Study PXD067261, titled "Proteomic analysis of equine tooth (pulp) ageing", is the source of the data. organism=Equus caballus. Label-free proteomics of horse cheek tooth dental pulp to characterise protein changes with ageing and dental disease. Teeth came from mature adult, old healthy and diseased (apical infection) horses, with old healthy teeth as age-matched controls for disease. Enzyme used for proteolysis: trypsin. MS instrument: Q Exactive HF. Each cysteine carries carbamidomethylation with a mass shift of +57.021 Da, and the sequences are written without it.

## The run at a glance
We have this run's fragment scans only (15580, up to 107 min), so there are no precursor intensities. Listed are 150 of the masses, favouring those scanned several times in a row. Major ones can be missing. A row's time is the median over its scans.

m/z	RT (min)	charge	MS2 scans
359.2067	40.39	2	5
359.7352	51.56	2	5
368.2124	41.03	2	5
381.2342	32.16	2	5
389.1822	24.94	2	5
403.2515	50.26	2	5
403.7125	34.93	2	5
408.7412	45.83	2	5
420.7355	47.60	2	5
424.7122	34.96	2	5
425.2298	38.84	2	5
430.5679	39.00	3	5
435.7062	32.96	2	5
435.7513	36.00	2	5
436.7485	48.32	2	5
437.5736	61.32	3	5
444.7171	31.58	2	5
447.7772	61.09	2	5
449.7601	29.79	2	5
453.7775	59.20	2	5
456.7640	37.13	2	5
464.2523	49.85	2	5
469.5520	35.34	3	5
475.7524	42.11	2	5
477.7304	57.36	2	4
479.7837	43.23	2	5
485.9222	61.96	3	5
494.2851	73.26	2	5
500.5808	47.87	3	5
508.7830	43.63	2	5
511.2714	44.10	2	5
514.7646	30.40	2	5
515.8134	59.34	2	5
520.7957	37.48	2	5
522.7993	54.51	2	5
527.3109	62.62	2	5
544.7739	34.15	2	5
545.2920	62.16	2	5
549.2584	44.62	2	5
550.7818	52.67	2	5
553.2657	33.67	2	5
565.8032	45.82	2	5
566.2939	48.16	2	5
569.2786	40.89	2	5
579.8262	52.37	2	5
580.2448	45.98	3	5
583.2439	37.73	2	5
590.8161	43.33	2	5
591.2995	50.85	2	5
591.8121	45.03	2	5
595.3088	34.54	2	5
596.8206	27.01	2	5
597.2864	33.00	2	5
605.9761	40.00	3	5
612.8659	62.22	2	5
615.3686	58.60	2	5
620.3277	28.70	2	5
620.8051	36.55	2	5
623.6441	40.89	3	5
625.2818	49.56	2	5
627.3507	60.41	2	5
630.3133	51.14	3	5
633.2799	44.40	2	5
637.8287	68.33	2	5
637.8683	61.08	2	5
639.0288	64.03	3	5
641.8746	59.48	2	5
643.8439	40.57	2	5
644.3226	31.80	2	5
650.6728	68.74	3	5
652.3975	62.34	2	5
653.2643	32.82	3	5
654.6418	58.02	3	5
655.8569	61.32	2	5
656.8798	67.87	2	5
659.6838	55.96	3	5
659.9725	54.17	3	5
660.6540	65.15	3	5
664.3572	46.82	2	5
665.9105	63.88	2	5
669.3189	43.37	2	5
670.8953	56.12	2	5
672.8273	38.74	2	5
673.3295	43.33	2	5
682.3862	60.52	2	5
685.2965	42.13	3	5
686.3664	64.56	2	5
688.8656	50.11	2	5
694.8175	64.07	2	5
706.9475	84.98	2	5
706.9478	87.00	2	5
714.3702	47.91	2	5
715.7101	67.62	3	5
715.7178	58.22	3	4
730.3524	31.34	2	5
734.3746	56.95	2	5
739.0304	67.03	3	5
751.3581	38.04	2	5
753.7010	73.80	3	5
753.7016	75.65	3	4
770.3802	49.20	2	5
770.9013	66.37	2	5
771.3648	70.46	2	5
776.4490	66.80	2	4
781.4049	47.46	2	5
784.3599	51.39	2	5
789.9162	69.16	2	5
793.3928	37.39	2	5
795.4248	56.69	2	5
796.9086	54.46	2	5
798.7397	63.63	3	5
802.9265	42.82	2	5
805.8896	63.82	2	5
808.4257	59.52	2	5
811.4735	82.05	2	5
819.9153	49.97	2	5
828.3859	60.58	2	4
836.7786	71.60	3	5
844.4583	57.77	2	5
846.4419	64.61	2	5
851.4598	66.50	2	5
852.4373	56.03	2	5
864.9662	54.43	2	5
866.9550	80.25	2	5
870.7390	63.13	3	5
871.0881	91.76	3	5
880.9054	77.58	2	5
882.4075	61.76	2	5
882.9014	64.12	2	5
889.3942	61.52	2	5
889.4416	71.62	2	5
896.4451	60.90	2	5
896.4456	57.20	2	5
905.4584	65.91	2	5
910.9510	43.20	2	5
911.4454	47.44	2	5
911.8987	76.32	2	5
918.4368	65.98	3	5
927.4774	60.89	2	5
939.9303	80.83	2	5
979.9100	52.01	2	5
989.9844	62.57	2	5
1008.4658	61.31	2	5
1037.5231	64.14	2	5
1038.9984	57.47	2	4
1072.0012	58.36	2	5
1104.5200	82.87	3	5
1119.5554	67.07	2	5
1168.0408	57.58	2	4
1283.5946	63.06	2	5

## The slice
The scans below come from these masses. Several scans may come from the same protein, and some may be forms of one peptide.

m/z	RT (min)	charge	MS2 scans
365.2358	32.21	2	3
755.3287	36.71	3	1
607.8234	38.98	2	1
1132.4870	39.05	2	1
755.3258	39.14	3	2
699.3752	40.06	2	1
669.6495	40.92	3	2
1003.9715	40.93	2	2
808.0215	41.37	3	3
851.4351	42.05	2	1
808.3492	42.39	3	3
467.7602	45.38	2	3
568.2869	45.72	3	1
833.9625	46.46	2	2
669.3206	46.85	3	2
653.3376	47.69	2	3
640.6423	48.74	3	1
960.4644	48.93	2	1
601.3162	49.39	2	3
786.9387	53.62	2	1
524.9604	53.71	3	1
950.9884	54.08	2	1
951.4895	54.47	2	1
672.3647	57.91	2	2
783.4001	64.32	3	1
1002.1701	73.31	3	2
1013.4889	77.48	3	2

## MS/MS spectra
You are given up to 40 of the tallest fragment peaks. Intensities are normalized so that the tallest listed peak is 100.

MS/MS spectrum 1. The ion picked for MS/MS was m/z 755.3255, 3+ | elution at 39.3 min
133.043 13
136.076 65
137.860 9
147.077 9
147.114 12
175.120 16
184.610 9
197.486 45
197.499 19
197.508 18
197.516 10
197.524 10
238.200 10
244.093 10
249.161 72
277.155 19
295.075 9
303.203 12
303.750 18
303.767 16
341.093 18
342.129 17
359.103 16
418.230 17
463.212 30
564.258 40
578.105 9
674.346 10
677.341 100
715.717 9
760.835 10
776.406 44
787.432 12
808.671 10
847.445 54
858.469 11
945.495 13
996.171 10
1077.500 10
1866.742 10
Peak assignments:
m/z 175.12: y1
m/z 463.21: y3
m/z 564.26: y4
m/z 677.34: y5
m/z 776.41: y6
m/z 847.45: y7
m/z 359.10: b3-H2O
m/z 342.13: N(+0.98)PE internal
m/z 133.04: immonium C(cam)
ID: ESCN(+0.98)PEDPASSNQAVLTCQR (prob. 40%) / ESCNPEDPASSN(+0.98)QAVLTCQR (prob. 40%) / ESCNPEDPASSNQ(+0.98)AVLTCQR (prob. 10%)

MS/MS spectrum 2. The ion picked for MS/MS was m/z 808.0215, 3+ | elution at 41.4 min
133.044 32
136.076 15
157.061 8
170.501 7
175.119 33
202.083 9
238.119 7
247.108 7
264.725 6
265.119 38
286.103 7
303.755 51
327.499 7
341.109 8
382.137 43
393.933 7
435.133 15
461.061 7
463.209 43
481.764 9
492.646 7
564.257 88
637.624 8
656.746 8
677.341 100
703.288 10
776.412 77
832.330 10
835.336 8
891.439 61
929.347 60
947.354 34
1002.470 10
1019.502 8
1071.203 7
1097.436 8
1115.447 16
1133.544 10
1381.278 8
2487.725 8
Peak assignments:
m/z 175.12: y1
m/z 463.21: y3
m/z 564.26: y4
m/z 677.34: y5
m/z 776.41: y6
m/z 891.44: y7
m/z 1019.50: y8
m/z 1133.54: y9
m/z 703.29: b5
m/z 832.33: b6
m/z 947.35: b7
m/z 1115.45: b9
m/z 1002.47: y8-NH3
m/z 435.13: b3-H2O
m/z 929.35: b7-H2O
m/z 1097.44: b9-H2O
m/z 265.12: a2
m/z 202.08: SN internal
m/z 382.14: HED internal
m/z 133.04: immonium C(cam)
m/z 136.08: immonium Y
ID: EYCIHEDPASSNQDVLTCQR (prob. 99%)

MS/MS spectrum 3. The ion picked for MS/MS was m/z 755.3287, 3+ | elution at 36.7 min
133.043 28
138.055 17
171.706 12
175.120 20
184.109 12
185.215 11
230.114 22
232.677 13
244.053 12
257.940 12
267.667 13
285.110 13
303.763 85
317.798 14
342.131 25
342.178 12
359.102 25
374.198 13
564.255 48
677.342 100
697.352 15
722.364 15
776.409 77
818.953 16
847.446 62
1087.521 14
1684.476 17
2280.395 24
Peak assignments:
m/z 175.12: y1
m/z 564.26: y4
m/z 677.34: y5
m/z 776.41: y6
m/z 847.45: y7
m/z 359.10: b3-H2O
m/z 342.13: PED internal
m/z 133.04: immonium C(cam)
ID: ESCNPEDPASSNQAVLTCQR via the M+1 peak (prob. 45%) / ESCNPEDPASSN(+0.98)QAVLTCQR (prob. 20%) / ESCN(+0.98)PEDPASSNQAVLTCQR (prob. 20%)

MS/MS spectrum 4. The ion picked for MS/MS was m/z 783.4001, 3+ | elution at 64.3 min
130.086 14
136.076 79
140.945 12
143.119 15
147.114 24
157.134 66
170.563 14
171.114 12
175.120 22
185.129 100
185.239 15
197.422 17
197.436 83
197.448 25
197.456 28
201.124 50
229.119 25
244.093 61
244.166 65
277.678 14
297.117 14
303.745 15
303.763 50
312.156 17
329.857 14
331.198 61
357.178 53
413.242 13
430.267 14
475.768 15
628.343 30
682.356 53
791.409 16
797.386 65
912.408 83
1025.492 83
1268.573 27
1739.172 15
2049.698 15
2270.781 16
Peak assignments: -
ID: unknown

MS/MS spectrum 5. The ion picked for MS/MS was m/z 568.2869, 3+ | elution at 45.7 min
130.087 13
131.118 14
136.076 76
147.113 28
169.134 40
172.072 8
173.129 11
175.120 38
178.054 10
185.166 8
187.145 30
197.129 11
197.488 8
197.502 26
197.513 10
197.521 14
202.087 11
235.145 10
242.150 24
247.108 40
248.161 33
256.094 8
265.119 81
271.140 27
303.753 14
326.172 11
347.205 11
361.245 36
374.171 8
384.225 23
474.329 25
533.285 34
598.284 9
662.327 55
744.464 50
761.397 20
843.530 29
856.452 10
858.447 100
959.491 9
Peak assignments:
m/z 175.12: y1
m/z 347.21: y3
m/z 533.29: y4
m/z 662.33: y5
m/z 761.40: y6
m/z 858.45: y7
m/z 959.49: y8
m/z 242.15: b2
m/z 326.17: b3-NH3
m/z 598.28: b6-H2O
ID: LQTN(+0.98)SAQTPVEWTAR (prob. 80%) / LQTNSAQ(+0.98)TPVEWTAR (prob. 5%)

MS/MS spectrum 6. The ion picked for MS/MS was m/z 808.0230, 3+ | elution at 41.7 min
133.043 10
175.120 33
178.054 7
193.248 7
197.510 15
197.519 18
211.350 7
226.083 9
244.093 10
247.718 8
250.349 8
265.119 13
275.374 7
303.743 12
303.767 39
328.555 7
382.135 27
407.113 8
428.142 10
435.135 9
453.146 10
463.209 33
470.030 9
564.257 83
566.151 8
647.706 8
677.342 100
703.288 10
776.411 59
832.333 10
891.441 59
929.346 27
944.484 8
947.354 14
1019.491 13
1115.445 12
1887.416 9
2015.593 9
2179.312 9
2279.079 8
Same precursor as scan 2 and at about the same time. Recurring here: that scan's b9, y1, y3, y4, y5, y6, y7 and y8.
Peak assignments:
m/z 175.12: y1
m/z 463.21: y3
m/z 564.26: y4
m/z 677.34: y5
m/z 776.41: y6
m/z 891.44: y7
m/z 1019.49: y8
m/z 453.15: b3
m/z 703.29: b5
m/z 832.33: b6
m/z 947.35: b7
m/z 1115.45: b9
m/z 435.14: b3-H2O
m/z 929.35: b7-H2O
m/z 265.12: a2
m/z 244.09: QD internal
m/z 382.14: HED internal
m/z 133.04: immonium C(cam)
ID: EYCIHEDPASSNQDVLTCQR (prob. 99%)

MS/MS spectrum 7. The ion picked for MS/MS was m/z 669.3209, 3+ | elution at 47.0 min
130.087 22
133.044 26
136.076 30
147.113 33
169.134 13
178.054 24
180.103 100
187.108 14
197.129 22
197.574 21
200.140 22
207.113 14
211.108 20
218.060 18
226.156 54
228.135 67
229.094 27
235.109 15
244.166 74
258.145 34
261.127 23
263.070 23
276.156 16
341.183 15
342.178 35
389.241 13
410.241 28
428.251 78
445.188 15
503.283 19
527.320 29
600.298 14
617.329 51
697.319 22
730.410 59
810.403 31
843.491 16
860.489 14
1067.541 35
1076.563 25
Peak assignments:
m/z 147.11: y1
m/z 276.16: y2
m/z 389.24: y3
m/z 503.28: y4
m/z 617.33: y5
m/z 730.41: y6
m/z 843.49: y7
m/z 228.14: b2
m/z 445.19: b4
m/z 130.09: y1-NH3
m/z 258.15: y2-H2O
m/z 600.30: y5-NH3
m/z 211.11: b2-NH3
m/z 200.14: a2
m/z 342.18: LNN internal
m/z 133.04: immonium C(cam)
ID: VQGCTSQAGCNLLNNIEK (prob. 99%)

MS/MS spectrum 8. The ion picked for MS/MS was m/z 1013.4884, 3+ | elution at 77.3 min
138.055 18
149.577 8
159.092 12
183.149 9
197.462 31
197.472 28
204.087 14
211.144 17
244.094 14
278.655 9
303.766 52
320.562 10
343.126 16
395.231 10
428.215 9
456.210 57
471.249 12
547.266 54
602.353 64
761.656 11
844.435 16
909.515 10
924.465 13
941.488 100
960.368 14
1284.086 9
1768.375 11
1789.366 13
Peak assignments:
m/z 547.27: y5
m/z 844.44: y8
m/z 941.49: y9
m/z 471.25: y9++
m/z 244.09: b2
m/z 960.37: b8
m/z 924.47: y9-NH3
m/z 395.23: SLPP internal
m/z 159.09: immonium W
ID: NEDLCN(+0.98)NVPNTLPLWDSLPPTVPGSMR via the M+1 peak (prob. 30%) / NEDLCNN(+0.98)VPNTLPLWDSLPPTVPGSMR via the M+1 peak (prob. 25%)

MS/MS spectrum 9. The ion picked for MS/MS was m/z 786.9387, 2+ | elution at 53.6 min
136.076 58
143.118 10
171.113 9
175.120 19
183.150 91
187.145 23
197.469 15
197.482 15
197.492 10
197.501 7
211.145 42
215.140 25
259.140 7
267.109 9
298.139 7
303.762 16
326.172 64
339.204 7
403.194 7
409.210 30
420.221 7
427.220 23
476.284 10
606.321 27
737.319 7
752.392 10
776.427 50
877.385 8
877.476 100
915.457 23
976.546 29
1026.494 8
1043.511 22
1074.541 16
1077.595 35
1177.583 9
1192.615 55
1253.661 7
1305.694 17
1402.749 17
Peak assignments:
m/z 175.12: y1
m/z 420.22: y4
m/z 606.32: y6
m/z 776.43: y8
m/z 877.48: y9
m/z 976.55: y10
m/z 1077.60: y11
m/z 1192.62: y12
m/z 1305.69: y13
m/z 1402.75: y14
m/z 171.11: b2
m/z 403.19: y4-NH3
m/z 143.12: a2
m/z 183.15: PL-CO internal
m/z 211.15: PL internal
m/z 326.17: PLD internal
m/z 427.22: PLDT internal
ID: AVPLDTVTGLSVTSGR (prob. 99%)

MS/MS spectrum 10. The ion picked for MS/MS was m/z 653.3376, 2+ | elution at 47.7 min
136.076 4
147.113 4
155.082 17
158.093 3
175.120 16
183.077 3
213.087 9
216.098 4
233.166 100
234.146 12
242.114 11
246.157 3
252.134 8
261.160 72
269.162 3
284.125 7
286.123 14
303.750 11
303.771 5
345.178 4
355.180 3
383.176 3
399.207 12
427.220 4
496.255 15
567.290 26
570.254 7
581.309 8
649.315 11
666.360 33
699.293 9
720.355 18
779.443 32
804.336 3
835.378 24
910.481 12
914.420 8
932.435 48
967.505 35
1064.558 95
Peak assignments:
m/z 175.12: y1
m/z 246.16: y2
m/z 496.26: y4
m/z 567.29: y5
m/z 666.36: y6
m/z 779.44: y7
m/z 910.48: y8
m/z 967.51: y9
m/z 1064.56: y10
m/z 581.31: y11++
m/z 242.11: b3
m/z 158.09: y1-NH3
m/z 155.08: GP internal
m/z 252.13: GPP internal
m/z 286.12: PGM internal
m/z 383.18: PPGM internal
m/z 399.21: PGML internal
m/z 136.08: immonium Y
ID: SGPPGMLVASYAR (prob. 99%)

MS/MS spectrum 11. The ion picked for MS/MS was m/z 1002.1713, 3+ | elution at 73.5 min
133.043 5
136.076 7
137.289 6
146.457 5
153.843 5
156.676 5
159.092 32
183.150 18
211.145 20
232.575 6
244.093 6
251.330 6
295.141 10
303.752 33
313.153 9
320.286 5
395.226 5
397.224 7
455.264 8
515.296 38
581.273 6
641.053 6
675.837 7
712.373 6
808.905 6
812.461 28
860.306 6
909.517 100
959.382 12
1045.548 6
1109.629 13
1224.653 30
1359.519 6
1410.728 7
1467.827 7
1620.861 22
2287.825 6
Peak assignments:
m/z 515.30: y5
m/z 812.46: y8
m/z 909.52: y9
m/z 455.26: y9++
m/z 1109.63: y11
m/z 1224.65: y12
m/z 1410.73: y13
m/z 1620.86: y15
m/z 244.09: b2
m/z 860.31: b7
m/z 959.38: b8
m/z 183.15: LP-CO internal
m/z 211.15: LP internal
m/z 295.14: PNT-H2O internal
m/z 313.15: PNT internal
m/z 395.23: SLPP internal
m/z 397.22: PLW internal
m/z 133.04: immonium C(cam)
m/z 159.09: immonium W
ID: NEDLCNNVPNTLPLWDSLPPTVPGSVR (prob. 90%)

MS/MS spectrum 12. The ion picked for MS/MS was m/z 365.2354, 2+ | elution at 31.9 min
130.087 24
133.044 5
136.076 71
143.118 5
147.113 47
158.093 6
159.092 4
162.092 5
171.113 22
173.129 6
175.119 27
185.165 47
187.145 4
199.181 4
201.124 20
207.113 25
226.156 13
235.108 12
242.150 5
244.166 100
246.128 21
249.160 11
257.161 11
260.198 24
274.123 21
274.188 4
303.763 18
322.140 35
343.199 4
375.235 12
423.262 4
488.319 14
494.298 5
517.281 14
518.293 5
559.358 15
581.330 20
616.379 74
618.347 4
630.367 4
Peak assignments:
m/z 175.12: y1
m/z 274.19: y2
m/z 375.24: y3
m/z 488.32: y4
m/z 559.36: y5
m/z 616.38: y6
m/z 171.11: b2
m/z 242.15: b3
m/z 158.09: y1-NH3
m/z 257.16: y2-NH3
m/z 143.12: a2
m/z 343.20: GALT internal
ID: IGALTVR (prob. 99%)

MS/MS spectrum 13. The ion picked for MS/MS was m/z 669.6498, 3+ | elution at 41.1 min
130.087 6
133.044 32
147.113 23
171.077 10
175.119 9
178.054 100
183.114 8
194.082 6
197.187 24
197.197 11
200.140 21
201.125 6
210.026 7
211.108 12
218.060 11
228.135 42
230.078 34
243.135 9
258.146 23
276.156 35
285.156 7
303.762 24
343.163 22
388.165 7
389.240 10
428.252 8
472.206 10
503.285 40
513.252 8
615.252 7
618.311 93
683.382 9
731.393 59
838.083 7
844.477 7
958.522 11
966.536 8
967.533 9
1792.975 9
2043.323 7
Against scan 7, the neutral mass is about 0.99 Da heavier. The peaks in common include scan 7's b2, y1, y2, y3 and y4. Moved by the same mass: scan 7's y5 to 618.31, y6 to 731.39, y7 to 844.48.
Peak assignments:
m/z 147.11: y1
m/z 276.16: y2
m/z 389.24: y3
m/z 503.29: y4
m/z 618.31: y5
m/z 731.39: y6
m/z 844.48: y7
m/z 958.52: y8
m/z 228.14: b2
m/z 285.16: b3
m/z 130.09: y1-NH3
m/z 258.15: y2-H2O
m/z 211.11: b2-NH3
m/z 615.25: b6-H2O
m/z 200.14: a2
m/z 218.06: GC internal
m/z 230.08: N(+0.98)N internal
m/z 243.14: IE internal
m/z 343.16: LN(+0.98)N internal
m/z 388.17: CNL internal
m/z 472.21: N(+0.98)NIE internal
m/z 133.04: immonium C(cam)
ID: VQGCTSQAGCNLLN(+0.98)NIEK (prob. 90%) / VQGCTSQAGCNLLNN(+0.98)IEK (prob. 5%)

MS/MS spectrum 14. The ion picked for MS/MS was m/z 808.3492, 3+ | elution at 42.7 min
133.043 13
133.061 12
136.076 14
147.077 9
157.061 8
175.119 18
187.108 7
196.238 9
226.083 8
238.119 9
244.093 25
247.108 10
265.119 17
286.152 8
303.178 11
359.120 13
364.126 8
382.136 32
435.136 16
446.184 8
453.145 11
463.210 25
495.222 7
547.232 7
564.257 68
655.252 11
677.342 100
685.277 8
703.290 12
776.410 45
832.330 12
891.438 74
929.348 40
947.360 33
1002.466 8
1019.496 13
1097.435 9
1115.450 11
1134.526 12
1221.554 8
Compared with scan 6, the neutral mass is about 0.98 Da heavier. Shared peaks include scan 6's b9, y1, y3, y4, y5, y6, y7 and y8.
Peak assignments:
m/z 175.12: y1
m/z 303.18: y2
m/z 463.21: y3
m/z 564.26: y4
m/z 677.34: y5
m/z 776.41: y6
m/z 891.44: y7
m/z 1019.50: y8
m/z 1134.53: y9
m/z 1221.55: y10
m/z 453.15: b3
m/z 703.29: b5
m/z 832.33: b6
m/z 947.36: b7
m/z 1115.45: b9
m/z 286.15: y2-NH3
m/z 446.18: y3-NH3
m/z 547.23: y4-NH3
m/z 1002.47: y8-NH3
m/z 435.14: b3-H2O
m/z 685.28: b5-H2O
m/z 929.35: b7-H2O
m/z 1097.44: b9-H2O
m/z 265.12: a2
m/z 244.09: N(+0.98)Q internal
m/z 359.12: N(+0.98)QD internal
m/z 364.13: HED-H2O internal
m/z 382.14: HED internal
m/z 495.22: IHED internal
m/z 133.04: immonium C(cam)
m/z 136.08: immonium Y
ID: EYCIHEDPASSN(+0.98)QDVLTCQR (prob. 98%)

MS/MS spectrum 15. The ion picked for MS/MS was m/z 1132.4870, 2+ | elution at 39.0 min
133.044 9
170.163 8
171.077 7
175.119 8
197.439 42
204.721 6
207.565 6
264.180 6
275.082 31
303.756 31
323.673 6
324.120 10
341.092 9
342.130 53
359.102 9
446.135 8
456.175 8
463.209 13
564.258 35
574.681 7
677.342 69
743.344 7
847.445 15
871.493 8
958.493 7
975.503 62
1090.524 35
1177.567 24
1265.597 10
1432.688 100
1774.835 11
Peak assignments:
m/z 175.12: y1
m/z 463.21: y3
m/z 564.26: y4
m/z 677.34: y5
m/z 847.45: y7
m/z 975.50: y8
m/z 1090.52: y9
m/z 1177.57: y10
m/z 1432.69: y13
m/z 359.10: b3-H2O
m/z 275.08: CN internal
m/z 324.12: PED-H2O internal
m/z 342.13: PED internal
m/z 456.18: NPED internal
m/z 133.04: immonium C(cam)
ID: ESCNPEDPASSN(+0.98)QAVLTCQR (prob. 90%)

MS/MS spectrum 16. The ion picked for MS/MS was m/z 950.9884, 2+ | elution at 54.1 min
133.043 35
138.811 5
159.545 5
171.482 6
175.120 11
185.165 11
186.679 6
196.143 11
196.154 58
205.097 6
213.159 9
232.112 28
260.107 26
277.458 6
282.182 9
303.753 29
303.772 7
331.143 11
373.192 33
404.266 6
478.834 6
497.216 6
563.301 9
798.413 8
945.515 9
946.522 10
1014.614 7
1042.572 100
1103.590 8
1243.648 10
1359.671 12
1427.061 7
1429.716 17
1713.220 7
Peak assignments:
m/z 175.12: y1
m/z 563.30: y4
m/z 945.52: y8
m/z 1042.57: y9
m/z 1243.65: y11
m/z 1429.72: y13
m/z 213.16: b2
m/z 373.19: b3
m/z 185.17: a2
m/z 331.14: CVA internal
m/z 133.04: immonium C(cam)
m/z 946.52: y8 isotope
ID: LVCVADSNPPATITWTR (prob. 99%)

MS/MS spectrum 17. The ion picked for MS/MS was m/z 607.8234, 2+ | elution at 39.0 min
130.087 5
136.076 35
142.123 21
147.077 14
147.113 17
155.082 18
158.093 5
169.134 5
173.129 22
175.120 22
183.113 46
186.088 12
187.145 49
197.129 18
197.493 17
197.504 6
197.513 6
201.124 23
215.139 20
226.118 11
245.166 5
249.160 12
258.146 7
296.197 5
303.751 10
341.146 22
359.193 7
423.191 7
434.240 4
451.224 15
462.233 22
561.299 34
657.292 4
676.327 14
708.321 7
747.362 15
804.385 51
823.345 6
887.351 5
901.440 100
Peak assignments:
m/z 175.12: y1
m/z 462.23: y4
m/z 561.30: y5
m/z 676.33: y6
m/z 747.36: y7
m/z 804.39: y8
m/z 901.44: y9
m/z 451.22: y9++
m/z 201.12: b2
m/z 158.09: y1-NH3
m/z 183.11: b2-H2O
m/z 296.20: b3-H2O
m/z 173.13: a2
m/z 155.08: PG internal
m/z 187.15: TL-CO internal
m/z 197.13: TL-H2O internal
m/z 215.14: TL internal
m/z 226.12: PGA internal
m/z 258.15: VSA internal
m/z 341.15: PGAD internal
ID: VTLPGADVSAER (prob. 99%)

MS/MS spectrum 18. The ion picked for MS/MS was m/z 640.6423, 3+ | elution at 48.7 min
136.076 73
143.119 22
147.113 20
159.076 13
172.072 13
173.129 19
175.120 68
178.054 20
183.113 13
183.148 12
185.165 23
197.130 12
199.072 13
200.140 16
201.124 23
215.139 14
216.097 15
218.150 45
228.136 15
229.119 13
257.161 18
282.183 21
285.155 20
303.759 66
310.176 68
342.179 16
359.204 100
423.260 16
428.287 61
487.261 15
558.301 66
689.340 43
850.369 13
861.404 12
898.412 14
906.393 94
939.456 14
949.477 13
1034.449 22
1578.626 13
Peak assignments:
m/z 175.12: y1
m/z 359.20: y3
m/z 487.26: y4
m/z 558.30: y5
m/z 689.34: y6
m/z 906.39: y8
m/z 1034.45: y9
m/z 172.07: b3
m/z 285.16: b4
m/z 342.18: y3-NH3
m/z 257.16: a4
m/z 228.14: GGL internal
ID: GGGLSSSLNLQGCMAQPSR (prob. 99%)

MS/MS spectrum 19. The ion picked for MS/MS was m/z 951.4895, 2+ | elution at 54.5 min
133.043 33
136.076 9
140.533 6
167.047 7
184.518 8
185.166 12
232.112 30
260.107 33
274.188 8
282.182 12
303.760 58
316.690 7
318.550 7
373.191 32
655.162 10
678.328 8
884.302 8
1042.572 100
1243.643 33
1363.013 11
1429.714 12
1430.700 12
Peak assignments:
m/z 1042.57: y9
m/z 1243.64: y11
m/z 1429.71: y13
m/z 373.19: b3
m/z 185.17: a2
m/z 232.11: VC-CO internal
m/z 260.11: VC internal
m/z 133.04: immonium C(cam)
ID: LVCVADSNPPATITWTR via the M+1 peak (prob. 90%)

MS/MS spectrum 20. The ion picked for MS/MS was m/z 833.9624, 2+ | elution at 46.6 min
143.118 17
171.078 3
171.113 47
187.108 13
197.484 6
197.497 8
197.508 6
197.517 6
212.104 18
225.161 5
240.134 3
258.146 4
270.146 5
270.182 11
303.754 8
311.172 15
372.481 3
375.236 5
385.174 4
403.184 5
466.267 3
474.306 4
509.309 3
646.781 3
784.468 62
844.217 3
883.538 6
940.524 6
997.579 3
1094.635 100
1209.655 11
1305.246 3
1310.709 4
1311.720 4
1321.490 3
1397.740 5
Peak assignments:
m/z 375.24: y3
m/z 474.31: y4
m/z 784.47: y7
m/z 883.54: y8
m/z 997.58: y9
m/z 1094.64: y10
m/z 1209.66: y11
m/z 1310.71: y12
m/z 1397.74: y13
m/z 171.11: b2
m/z 270.18: b3
m/z 143.12: a2
m/z 187.11: VS internal
m/z 212.10: PN internal
m/z 240.13: AVS-H2O internal
m/z 258.15: AVS internal
m/z 311.17: PNV internal
m/z 403.18: VSTD internal
m/z 509.31: PNVVV internal
m/z 1311.72: y12 isotope
ID: VAVSTDPNVPNVVVTR (prob. 99%)

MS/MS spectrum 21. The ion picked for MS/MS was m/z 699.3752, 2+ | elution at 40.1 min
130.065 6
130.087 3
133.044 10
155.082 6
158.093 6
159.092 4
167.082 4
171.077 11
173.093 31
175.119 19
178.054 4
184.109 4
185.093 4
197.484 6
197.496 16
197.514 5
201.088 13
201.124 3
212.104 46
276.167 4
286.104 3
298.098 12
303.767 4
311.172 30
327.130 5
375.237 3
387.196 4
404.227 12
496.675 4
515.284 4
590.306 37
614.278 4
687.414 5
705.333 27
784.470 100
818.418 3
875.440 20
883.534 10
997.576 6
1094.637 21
Against scan 20, this peptide measures about 269.17 Da lighter. The peaks in common include that scan's y3, y7, y8, y9 and y10.
Peak assignments:
m/z 175.12: y1
m/z 276.17: y2
m/z 375.24: y3
m/z 687.41: y6
m/z 784.47: y7
m/z 883.53: y8
m/z 997.58: y9
m/z 1094.64: y10
m/z 614.28: b6
m/z 158.09: y1-NH3
m/z 171.08: b2-H2O
m/z 286.10: b3-H2O
m/z 311.17: PNV internal
m/z 327.13: DPN internal
ID: STDPNVPNVVVTR (prob. 99%)

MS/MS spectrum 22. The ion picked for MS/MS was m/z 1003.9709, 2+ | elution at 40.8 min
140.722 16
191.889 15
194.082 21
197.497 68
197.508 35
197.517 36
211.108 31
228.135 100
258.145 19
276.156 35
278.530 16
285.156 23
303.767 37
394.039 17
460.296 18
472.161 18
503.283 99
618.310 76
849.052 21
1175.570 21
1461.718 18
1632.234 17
Same neutral mass as scan 13, in a different charge state and at about the same time. The peaks in common include that scan's b2, b3, y2, y4 and y5.
Peak assignments:
m/z 276.16: y2
m/z 503.28: y4
m/z 618.31: y5
m/z 1175.57: y10
m/z 228.14: b2
m/z 285.16: b3
m/z 258.15: y2-H2O
m/z 211.11: b2-NH3
ID: VQGCTSQAGCNLLN(+0.98)NIEK (prob. 85%)

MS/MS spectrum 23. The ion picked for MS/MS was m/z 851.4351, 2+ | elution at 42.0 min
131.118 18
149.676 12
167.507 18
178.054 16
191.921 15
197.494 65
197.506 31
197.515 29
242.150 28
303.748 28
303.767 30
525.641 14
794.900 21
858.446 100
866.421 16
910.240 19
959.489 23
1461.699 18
Peak assignments:
m/z 858.45: y7
m/z 959.49: y8
m/z 794.90: y14++
m/z 242.15: b2
ID: LQTNSAQTPVEWTAR (prob. 90%)

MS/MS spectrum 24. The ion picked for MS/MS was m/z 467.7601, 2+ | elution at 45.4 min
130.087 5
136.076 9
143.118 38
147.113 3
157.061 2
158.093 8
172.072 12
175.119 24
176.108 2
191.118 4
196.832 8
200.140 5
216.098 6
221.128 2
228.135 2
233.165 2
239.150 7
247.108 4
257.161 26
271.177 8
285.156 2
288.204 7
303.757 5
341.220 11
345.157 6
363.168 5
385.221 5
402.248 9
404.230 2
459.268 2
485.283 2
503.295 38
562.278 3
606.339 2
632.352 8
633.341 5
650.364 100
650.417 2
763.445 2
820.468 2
Peak assignments:
m/z 175.12: y1
m/z 288.20: y2
m/z 402.25: y3
m/z 503.30: y4
m/z 650.36: y5
m/z 763.45: y6
m/z 820.47: y7
m/z 172.07: b3
m/z 285.16: b4
m/z 158.09: y1-NH3
m/z 271.18: y2-NH3
m/z 385.22: y3-NH3
m/z 485.28: y4-H2O
m/z 632.35: y5-H2O
m/z 633.34: y5-NH3
m/z 257.16: a4
m/z 200.14: NL-CO internal
m/z 216.10: TN internal
m/z 228.14: NL internal
m/z 345.16: FTN-H2O internal
m/z 363.17: FTN internal
ID: GGGIFTNLR (prob. 99%)

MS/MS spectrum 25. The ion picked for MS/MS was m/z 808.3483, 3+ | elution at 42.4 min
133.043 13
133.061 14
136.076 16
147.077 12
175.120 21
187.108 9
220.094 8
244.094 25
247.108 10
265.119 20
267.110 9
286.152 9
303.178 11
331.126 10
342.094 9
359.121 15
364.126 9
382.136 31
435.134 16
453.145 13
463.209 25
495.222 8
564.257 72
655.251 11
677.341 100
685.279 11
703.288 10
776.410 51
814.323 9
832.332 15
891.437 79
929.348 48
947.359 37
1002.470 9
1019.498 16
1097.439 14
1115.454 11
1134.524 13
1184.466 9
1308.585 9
The same precursor as scan 14 and at about the same time. Shared peaks include that scan's y2, y3, y4, y5, y6, y7, y8 and y9.
Peak assignments:
m/z 175.12: y1
m/z 303.18: y2
m/z 463.21: y3
m/z 564.26: y4
m/z 677.34: y5
m/z 776.41: y6
m/z 891.44: y7
m/z 1019.50: y8
m/z 1134.52: y9
m/z 1308.59: y11
m/z 453.15: b3
m/z 703.29: b5
m/z 832.33: b6
m/z 947.36: b7
m/z 1115.45: b9
m/z 286.15: y2-NH3
m/z 1002.47: y8-NH3
m/z 435.13: b3-H2O
m/z 685.28: b5-H2O
m/z 814.32: b6-H2O
m/z 929.35: b7-H2O
m/z 1097.44: b9-H2O
m/z 1184.47: b10-H2O
m/z 265.12: a2
m/z 244.09: N(+0.98)Q internal
m/z 267.11: HE internal
m/z 331.13: SN(+0.98)Q internal
m/z 359.12: N(+0.98)QD internal
m/z 364.13: HED-H2O internal
m/z 382.14: HED internal
m/z 495.22: IHED internal
m/z 133.04: immonium C(cam)
m/z 136.08: immonium Y
ID: EYCIHEDPASSN(+0.98)QDVLTCQR (prob. 98%)

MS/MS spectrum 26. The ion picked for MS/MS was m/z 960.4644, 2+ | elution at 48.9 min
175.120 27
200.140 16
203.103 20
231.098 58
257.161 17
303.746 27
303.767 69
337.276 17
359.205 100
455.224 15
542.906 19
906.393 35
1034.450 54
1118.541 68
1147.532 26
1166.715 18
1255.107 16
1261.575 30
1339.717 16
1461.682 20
Same neutral mass as scan 18, in a different charge state and at about the same time. Recurring here: that scan's y1, y3, y8 and y9.
Peak assignments:
m/z 175.12: y1
m/z 359.21: y3
m/z 906.39: y8
m/z 1034.45: y9
m/z 1147.53: y10
m/z 1261.58: y11
m/z 1461.68: y13
ID: GGGLSSSLNLQGCMAQPSR (prob. 90%)

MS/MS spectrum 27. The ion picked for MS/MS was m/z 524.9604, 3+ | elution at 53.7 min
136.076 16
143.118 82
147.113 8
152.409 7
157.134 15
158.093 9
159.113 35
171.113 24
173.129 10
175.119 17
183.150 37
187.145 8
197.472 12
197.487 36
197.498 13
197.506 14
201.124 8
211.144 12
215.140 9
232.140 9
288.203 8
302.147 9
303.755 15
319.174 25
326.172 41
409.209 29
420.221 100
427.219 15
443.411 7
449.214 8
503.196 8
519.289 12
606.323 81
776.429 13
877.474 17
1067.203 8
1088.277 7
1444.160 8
Same neutral mass as scan 9, in a different charge state and at about the same time. The peaks in common include that scan's b2, y1, y4, y6, y8 and y9.
Peak assignments:
m/z 175.12: y1
m/z 232.14: y2
m/z 319.17: y3
m/z 420.22: y4
m/z 519.29: y5
m/z 606.32: y6
m/z 776.43: y8
m/z 877.47: y9
m/z 171.11: b2
m/z 158.09: y1-NH3
m/z 302.15: y3-NH3
m/z 143.12: a2
m/z 173.13: TV-CO internal
m/z 183.15: PL-CO internal
m/z 201.12: TV internal
m/z 211.14: PL internal
m/z 326.17: PLD internal
m/z 427.22: PLDT internal
ID: AVPLDTVTGLSVTSGR (prob. 99%)

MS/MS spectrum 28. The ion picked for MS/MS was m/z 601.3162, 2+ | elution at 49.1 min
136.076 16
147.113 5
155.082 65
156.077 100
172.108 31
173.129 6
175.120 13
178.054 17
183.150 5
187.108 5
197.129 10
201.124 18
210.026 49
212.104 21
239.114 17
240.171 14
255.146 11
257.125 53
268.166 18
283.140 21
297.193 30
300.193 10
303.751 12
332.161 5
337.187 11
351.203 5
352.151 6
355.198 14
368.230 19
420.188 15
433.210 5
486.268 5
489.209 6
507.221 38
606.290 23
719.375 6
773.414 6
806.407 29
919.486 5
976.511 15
Peak assignments:
m/z 156.08: y1
m/z 257.13: y2
m/z 420.19: y3
m/z 507.22: y4
m/z 606.29: y5
m/z 719.38: y6
m/z 806.41: y7
m/z 919.49: y8
m/z 976.51: y9
m/z 283.14: b4
m/z 239.11: y2-H2O
m/z 489.21: y4-H2O
m/z 255.15: a4
m/z 155.08: GP internal
m/z 173.13: LS-CO internal
m/z 187.11: VS internal
m/z 201.12: LS internal
m/z 212.10: GPG internal
m/z 268.17: PGL internal
m/z 300.19: SIV internal
m/z 352.15: SYT internal
m/z 355.20: PGLS internal
m/z 136.08: immonium Y
ID: AGPGLSIVSYTH (prob. 99%)

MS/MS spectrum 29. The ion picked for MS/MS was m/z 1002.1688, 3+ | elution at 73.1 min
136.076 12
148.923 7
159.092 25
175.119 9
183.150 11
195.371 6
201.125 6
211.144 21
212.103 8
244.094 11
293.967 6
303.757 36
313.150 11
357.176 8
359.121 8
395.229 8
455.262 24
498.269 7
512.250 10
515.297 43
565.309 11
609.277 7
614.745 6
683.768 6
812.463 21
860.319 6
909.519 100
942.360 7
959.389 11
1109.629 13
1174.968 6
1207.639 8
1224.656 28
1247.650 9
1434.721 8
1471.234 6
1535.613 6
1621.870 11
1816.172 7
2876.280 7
The same precursor as scan 11 and at about the same time. Shared peaks include that scan's b7, b8, y5, y8, y9, y9++, y11 and y12.
Peak assignments:
m/z 175.12: y1
m/z 515.30: y5
m/z 812.46: y8
m/z 909.52: y9
m/z 455.26: y9++
m/z 1109.63: y11
m/z 1224.66: y12
m/z 244.09: b2
m/z 359.12: b3
m/z 860.32: b7
m/z 959.39: b8
m/z 498.27: y5-NH3
m/z 1207.64: y12-NH3
m/z 942.36: b8-NH3
m/z 183.15: LP-CO internal
m/z 201.13: SL internal
m/z 211.14: LP internal
m/z 212.10: PN internal
m/z 313.15: PNT internal
m/z 395.23: SLPP internal
m/z 512.25: PLWD internal
m/z 159.09: immonium W
ID: NEDLCNNVPNTLPLWDSLPPTVPGSVR (prob. 90%)

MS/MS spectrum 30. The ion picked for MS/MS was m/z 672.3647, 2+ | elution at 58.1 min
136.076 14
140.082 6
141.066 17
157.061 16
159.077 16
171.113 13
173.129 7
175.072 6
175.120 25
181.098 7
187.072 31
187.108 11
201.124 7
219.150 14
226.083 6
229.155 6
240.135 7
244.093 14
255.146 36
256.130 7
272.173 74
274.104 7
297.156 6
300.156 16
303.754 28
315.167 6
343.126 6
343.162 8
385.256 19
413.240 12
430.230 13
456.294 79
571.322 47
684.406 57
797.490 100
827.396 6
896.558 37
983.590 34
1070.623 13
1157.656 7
Peak assignments:
m/z 175.12: y1
m/z 272.17: y2
m/z 385.26: y3
m/z 456.29: y4
m/z 571.32: y5
m/z 684.41: y6
m/z 797.49: y7
m/z 896.56: y8
m/z 983.59: y9
m/z 1070.62: y10
m/z 1157.66: y11
m/z 187.07: b2
m/z 274.10: b3
m/z 255.15: y2-NH3
m/z 343.13: b4-H2O
m/z 159.08: a2
m/z 157.06: SS-H2O internal
m/z 175.07: SS internal
m/z 187.11: SV internal
m/z 300.16: LDA internal
m/z 413.24: LLDA internal
ID: ADSSSVLLDAIPR (prob. 99%)

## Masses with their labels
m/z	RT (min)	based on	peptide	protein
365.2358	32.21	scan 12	IGALTVR	UPAR/Ly6 domain-containing protein (F7C456)
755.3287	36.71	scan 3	ESCNPEDPASSNQAVLTCQR via the M+1 peak (uncertain)	UPAR/Ly6 domain-containing protein (F7C456)
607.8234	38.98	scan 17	VTLPGADVSAER	Ig-like domain-containing protein (A0A3Q2GYS7)
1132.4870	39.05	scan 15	ESCNPEDPASSN(+0.98)QAVLTCQR	UPAR/Ly6 domain-containing protein (F7C456)
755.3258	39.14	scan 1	ESCN(+0.98)PEDPASSNQAVLTCQR (uncertain)	UPAR/Ly6 domain-containing protein (F7C456)
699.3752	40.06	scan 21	STDPNVPNVVVTR	ARHGDIA
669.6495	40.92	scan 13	VQGCTSQAGCNLLN(+0.98)NIEK (site uncertain)	a variant or close relative of UPAR/Ly6 domain-containing protein (F7C456)
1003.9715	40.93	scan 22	VQGCTSQAGCNLLN(+0.98)NIEK	a variant or close relative of UPAR/Ly6 domain-containing protein (F7C456)
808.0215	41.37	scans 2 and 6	EYCIHEDPASSNQDVLTCQR	a variant or close relative of UPAR/Ly6 domain-containing protein (F7C456)
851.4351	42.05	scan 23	LQTNSAQTPVEWTAR	UPAR/Ly6 domain-containing protein (F7C456)
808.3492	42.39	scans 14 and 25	EYCIHEDPASSN(+0.98)QDVLTCQR	a variant or close relative of UPAR/Ly6 domain-containing protein (F7C456)
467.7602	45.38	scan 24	GGGIFTNLR	a variant or close relative of UPAR/Ly6 domain-containing protein (F7C456)
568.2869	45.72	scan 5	LQTN(+0.98)SAQTPVEWTAR (uncertain)	UPAR/Ly6 domain-containing protein (F7C456)
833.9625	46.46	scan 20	VAVSTDPNVPNVVVTR	ARHGDIA
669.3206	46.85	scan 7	VQGCTSQAGCNLLNNIEK	a variant or close relative of UPAR/Ly6 domain-containing protein (F7C456)
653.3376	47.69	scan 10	SGPPGMLVASYAR	UPAR/Ly6 domain-containing protein (F7C456)
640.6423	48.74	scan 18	GGGLSSSLNLQGCMAQPSR	UPAR/Ly6 domain-containing protein (F7C456)
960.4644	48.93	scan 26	GGGLSSSLNLQGCMAQPSR	UPAR/Ly6 domain-containing protein (F7C456)
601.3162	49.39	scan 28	AGPGLSIVSYTH	UPAR/Ly6 domain-containing protein (F7C456)
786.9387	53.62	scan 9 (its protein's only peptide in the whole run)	AVPLDTVTGLSVTSGR	MYO1G (rests on one peptide)
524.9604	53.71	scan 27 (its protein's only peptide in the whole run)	AVPLDTVTGLSVTSGR	MYO1G (rests on one peptide)
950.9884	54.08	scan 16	LVCVADSNPPATITWTR	Ig-like domain-containing protein (A0A3Q2GYS7)
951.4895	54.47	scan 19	LVCVADSNPPATITWTR via the M+1 peak	Ig-like domain-containing protein (A0A3Q2GYS7)
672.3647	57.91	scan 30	ADSSSVLLDAIPR	UPAR/Ly6 domain-containing protein (F7C456)
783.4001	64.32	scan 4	no label	-
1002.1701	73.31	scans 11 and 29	NEDLCNNVPNTLPLWDSLPPTVPGSVR	a variant or close relative of UPAR/Ly6 domain-containing protein (F7C456)
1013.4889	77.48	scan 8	NEDLCN(+0.98)NVPNTLPLWDSLPPTVPGSMR via the M+1 peak (only a guess)	UPAR/Ly6 domain-containing protein (F7C456), if the peptide is right

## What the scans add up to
- Scans 1, 2, 3, 5, 6, 7, 10, 11, 12, 13, 14, 15, 18, 22, 23, 24, 25, 26, 28, 29 and 30: 11 peptides of UPAR/Ly6 domain-containing protein (F7C456) or of its close relatives. Scan 8 may belong here too.
- Scans 16, 17 and 19: 2 peptides of Ig-like domain-containing protein (LOC100066419, A0A3Q2GYS7). These scans cover residues 232-243 and 287-303 of its 590 residues.
- Scans 20 and 21: 2 peptides of Rho GDP-dissociation inhibitor 1 (ARHGDIA, F6W039). These scans cover residues 160-175 of its 305 residues.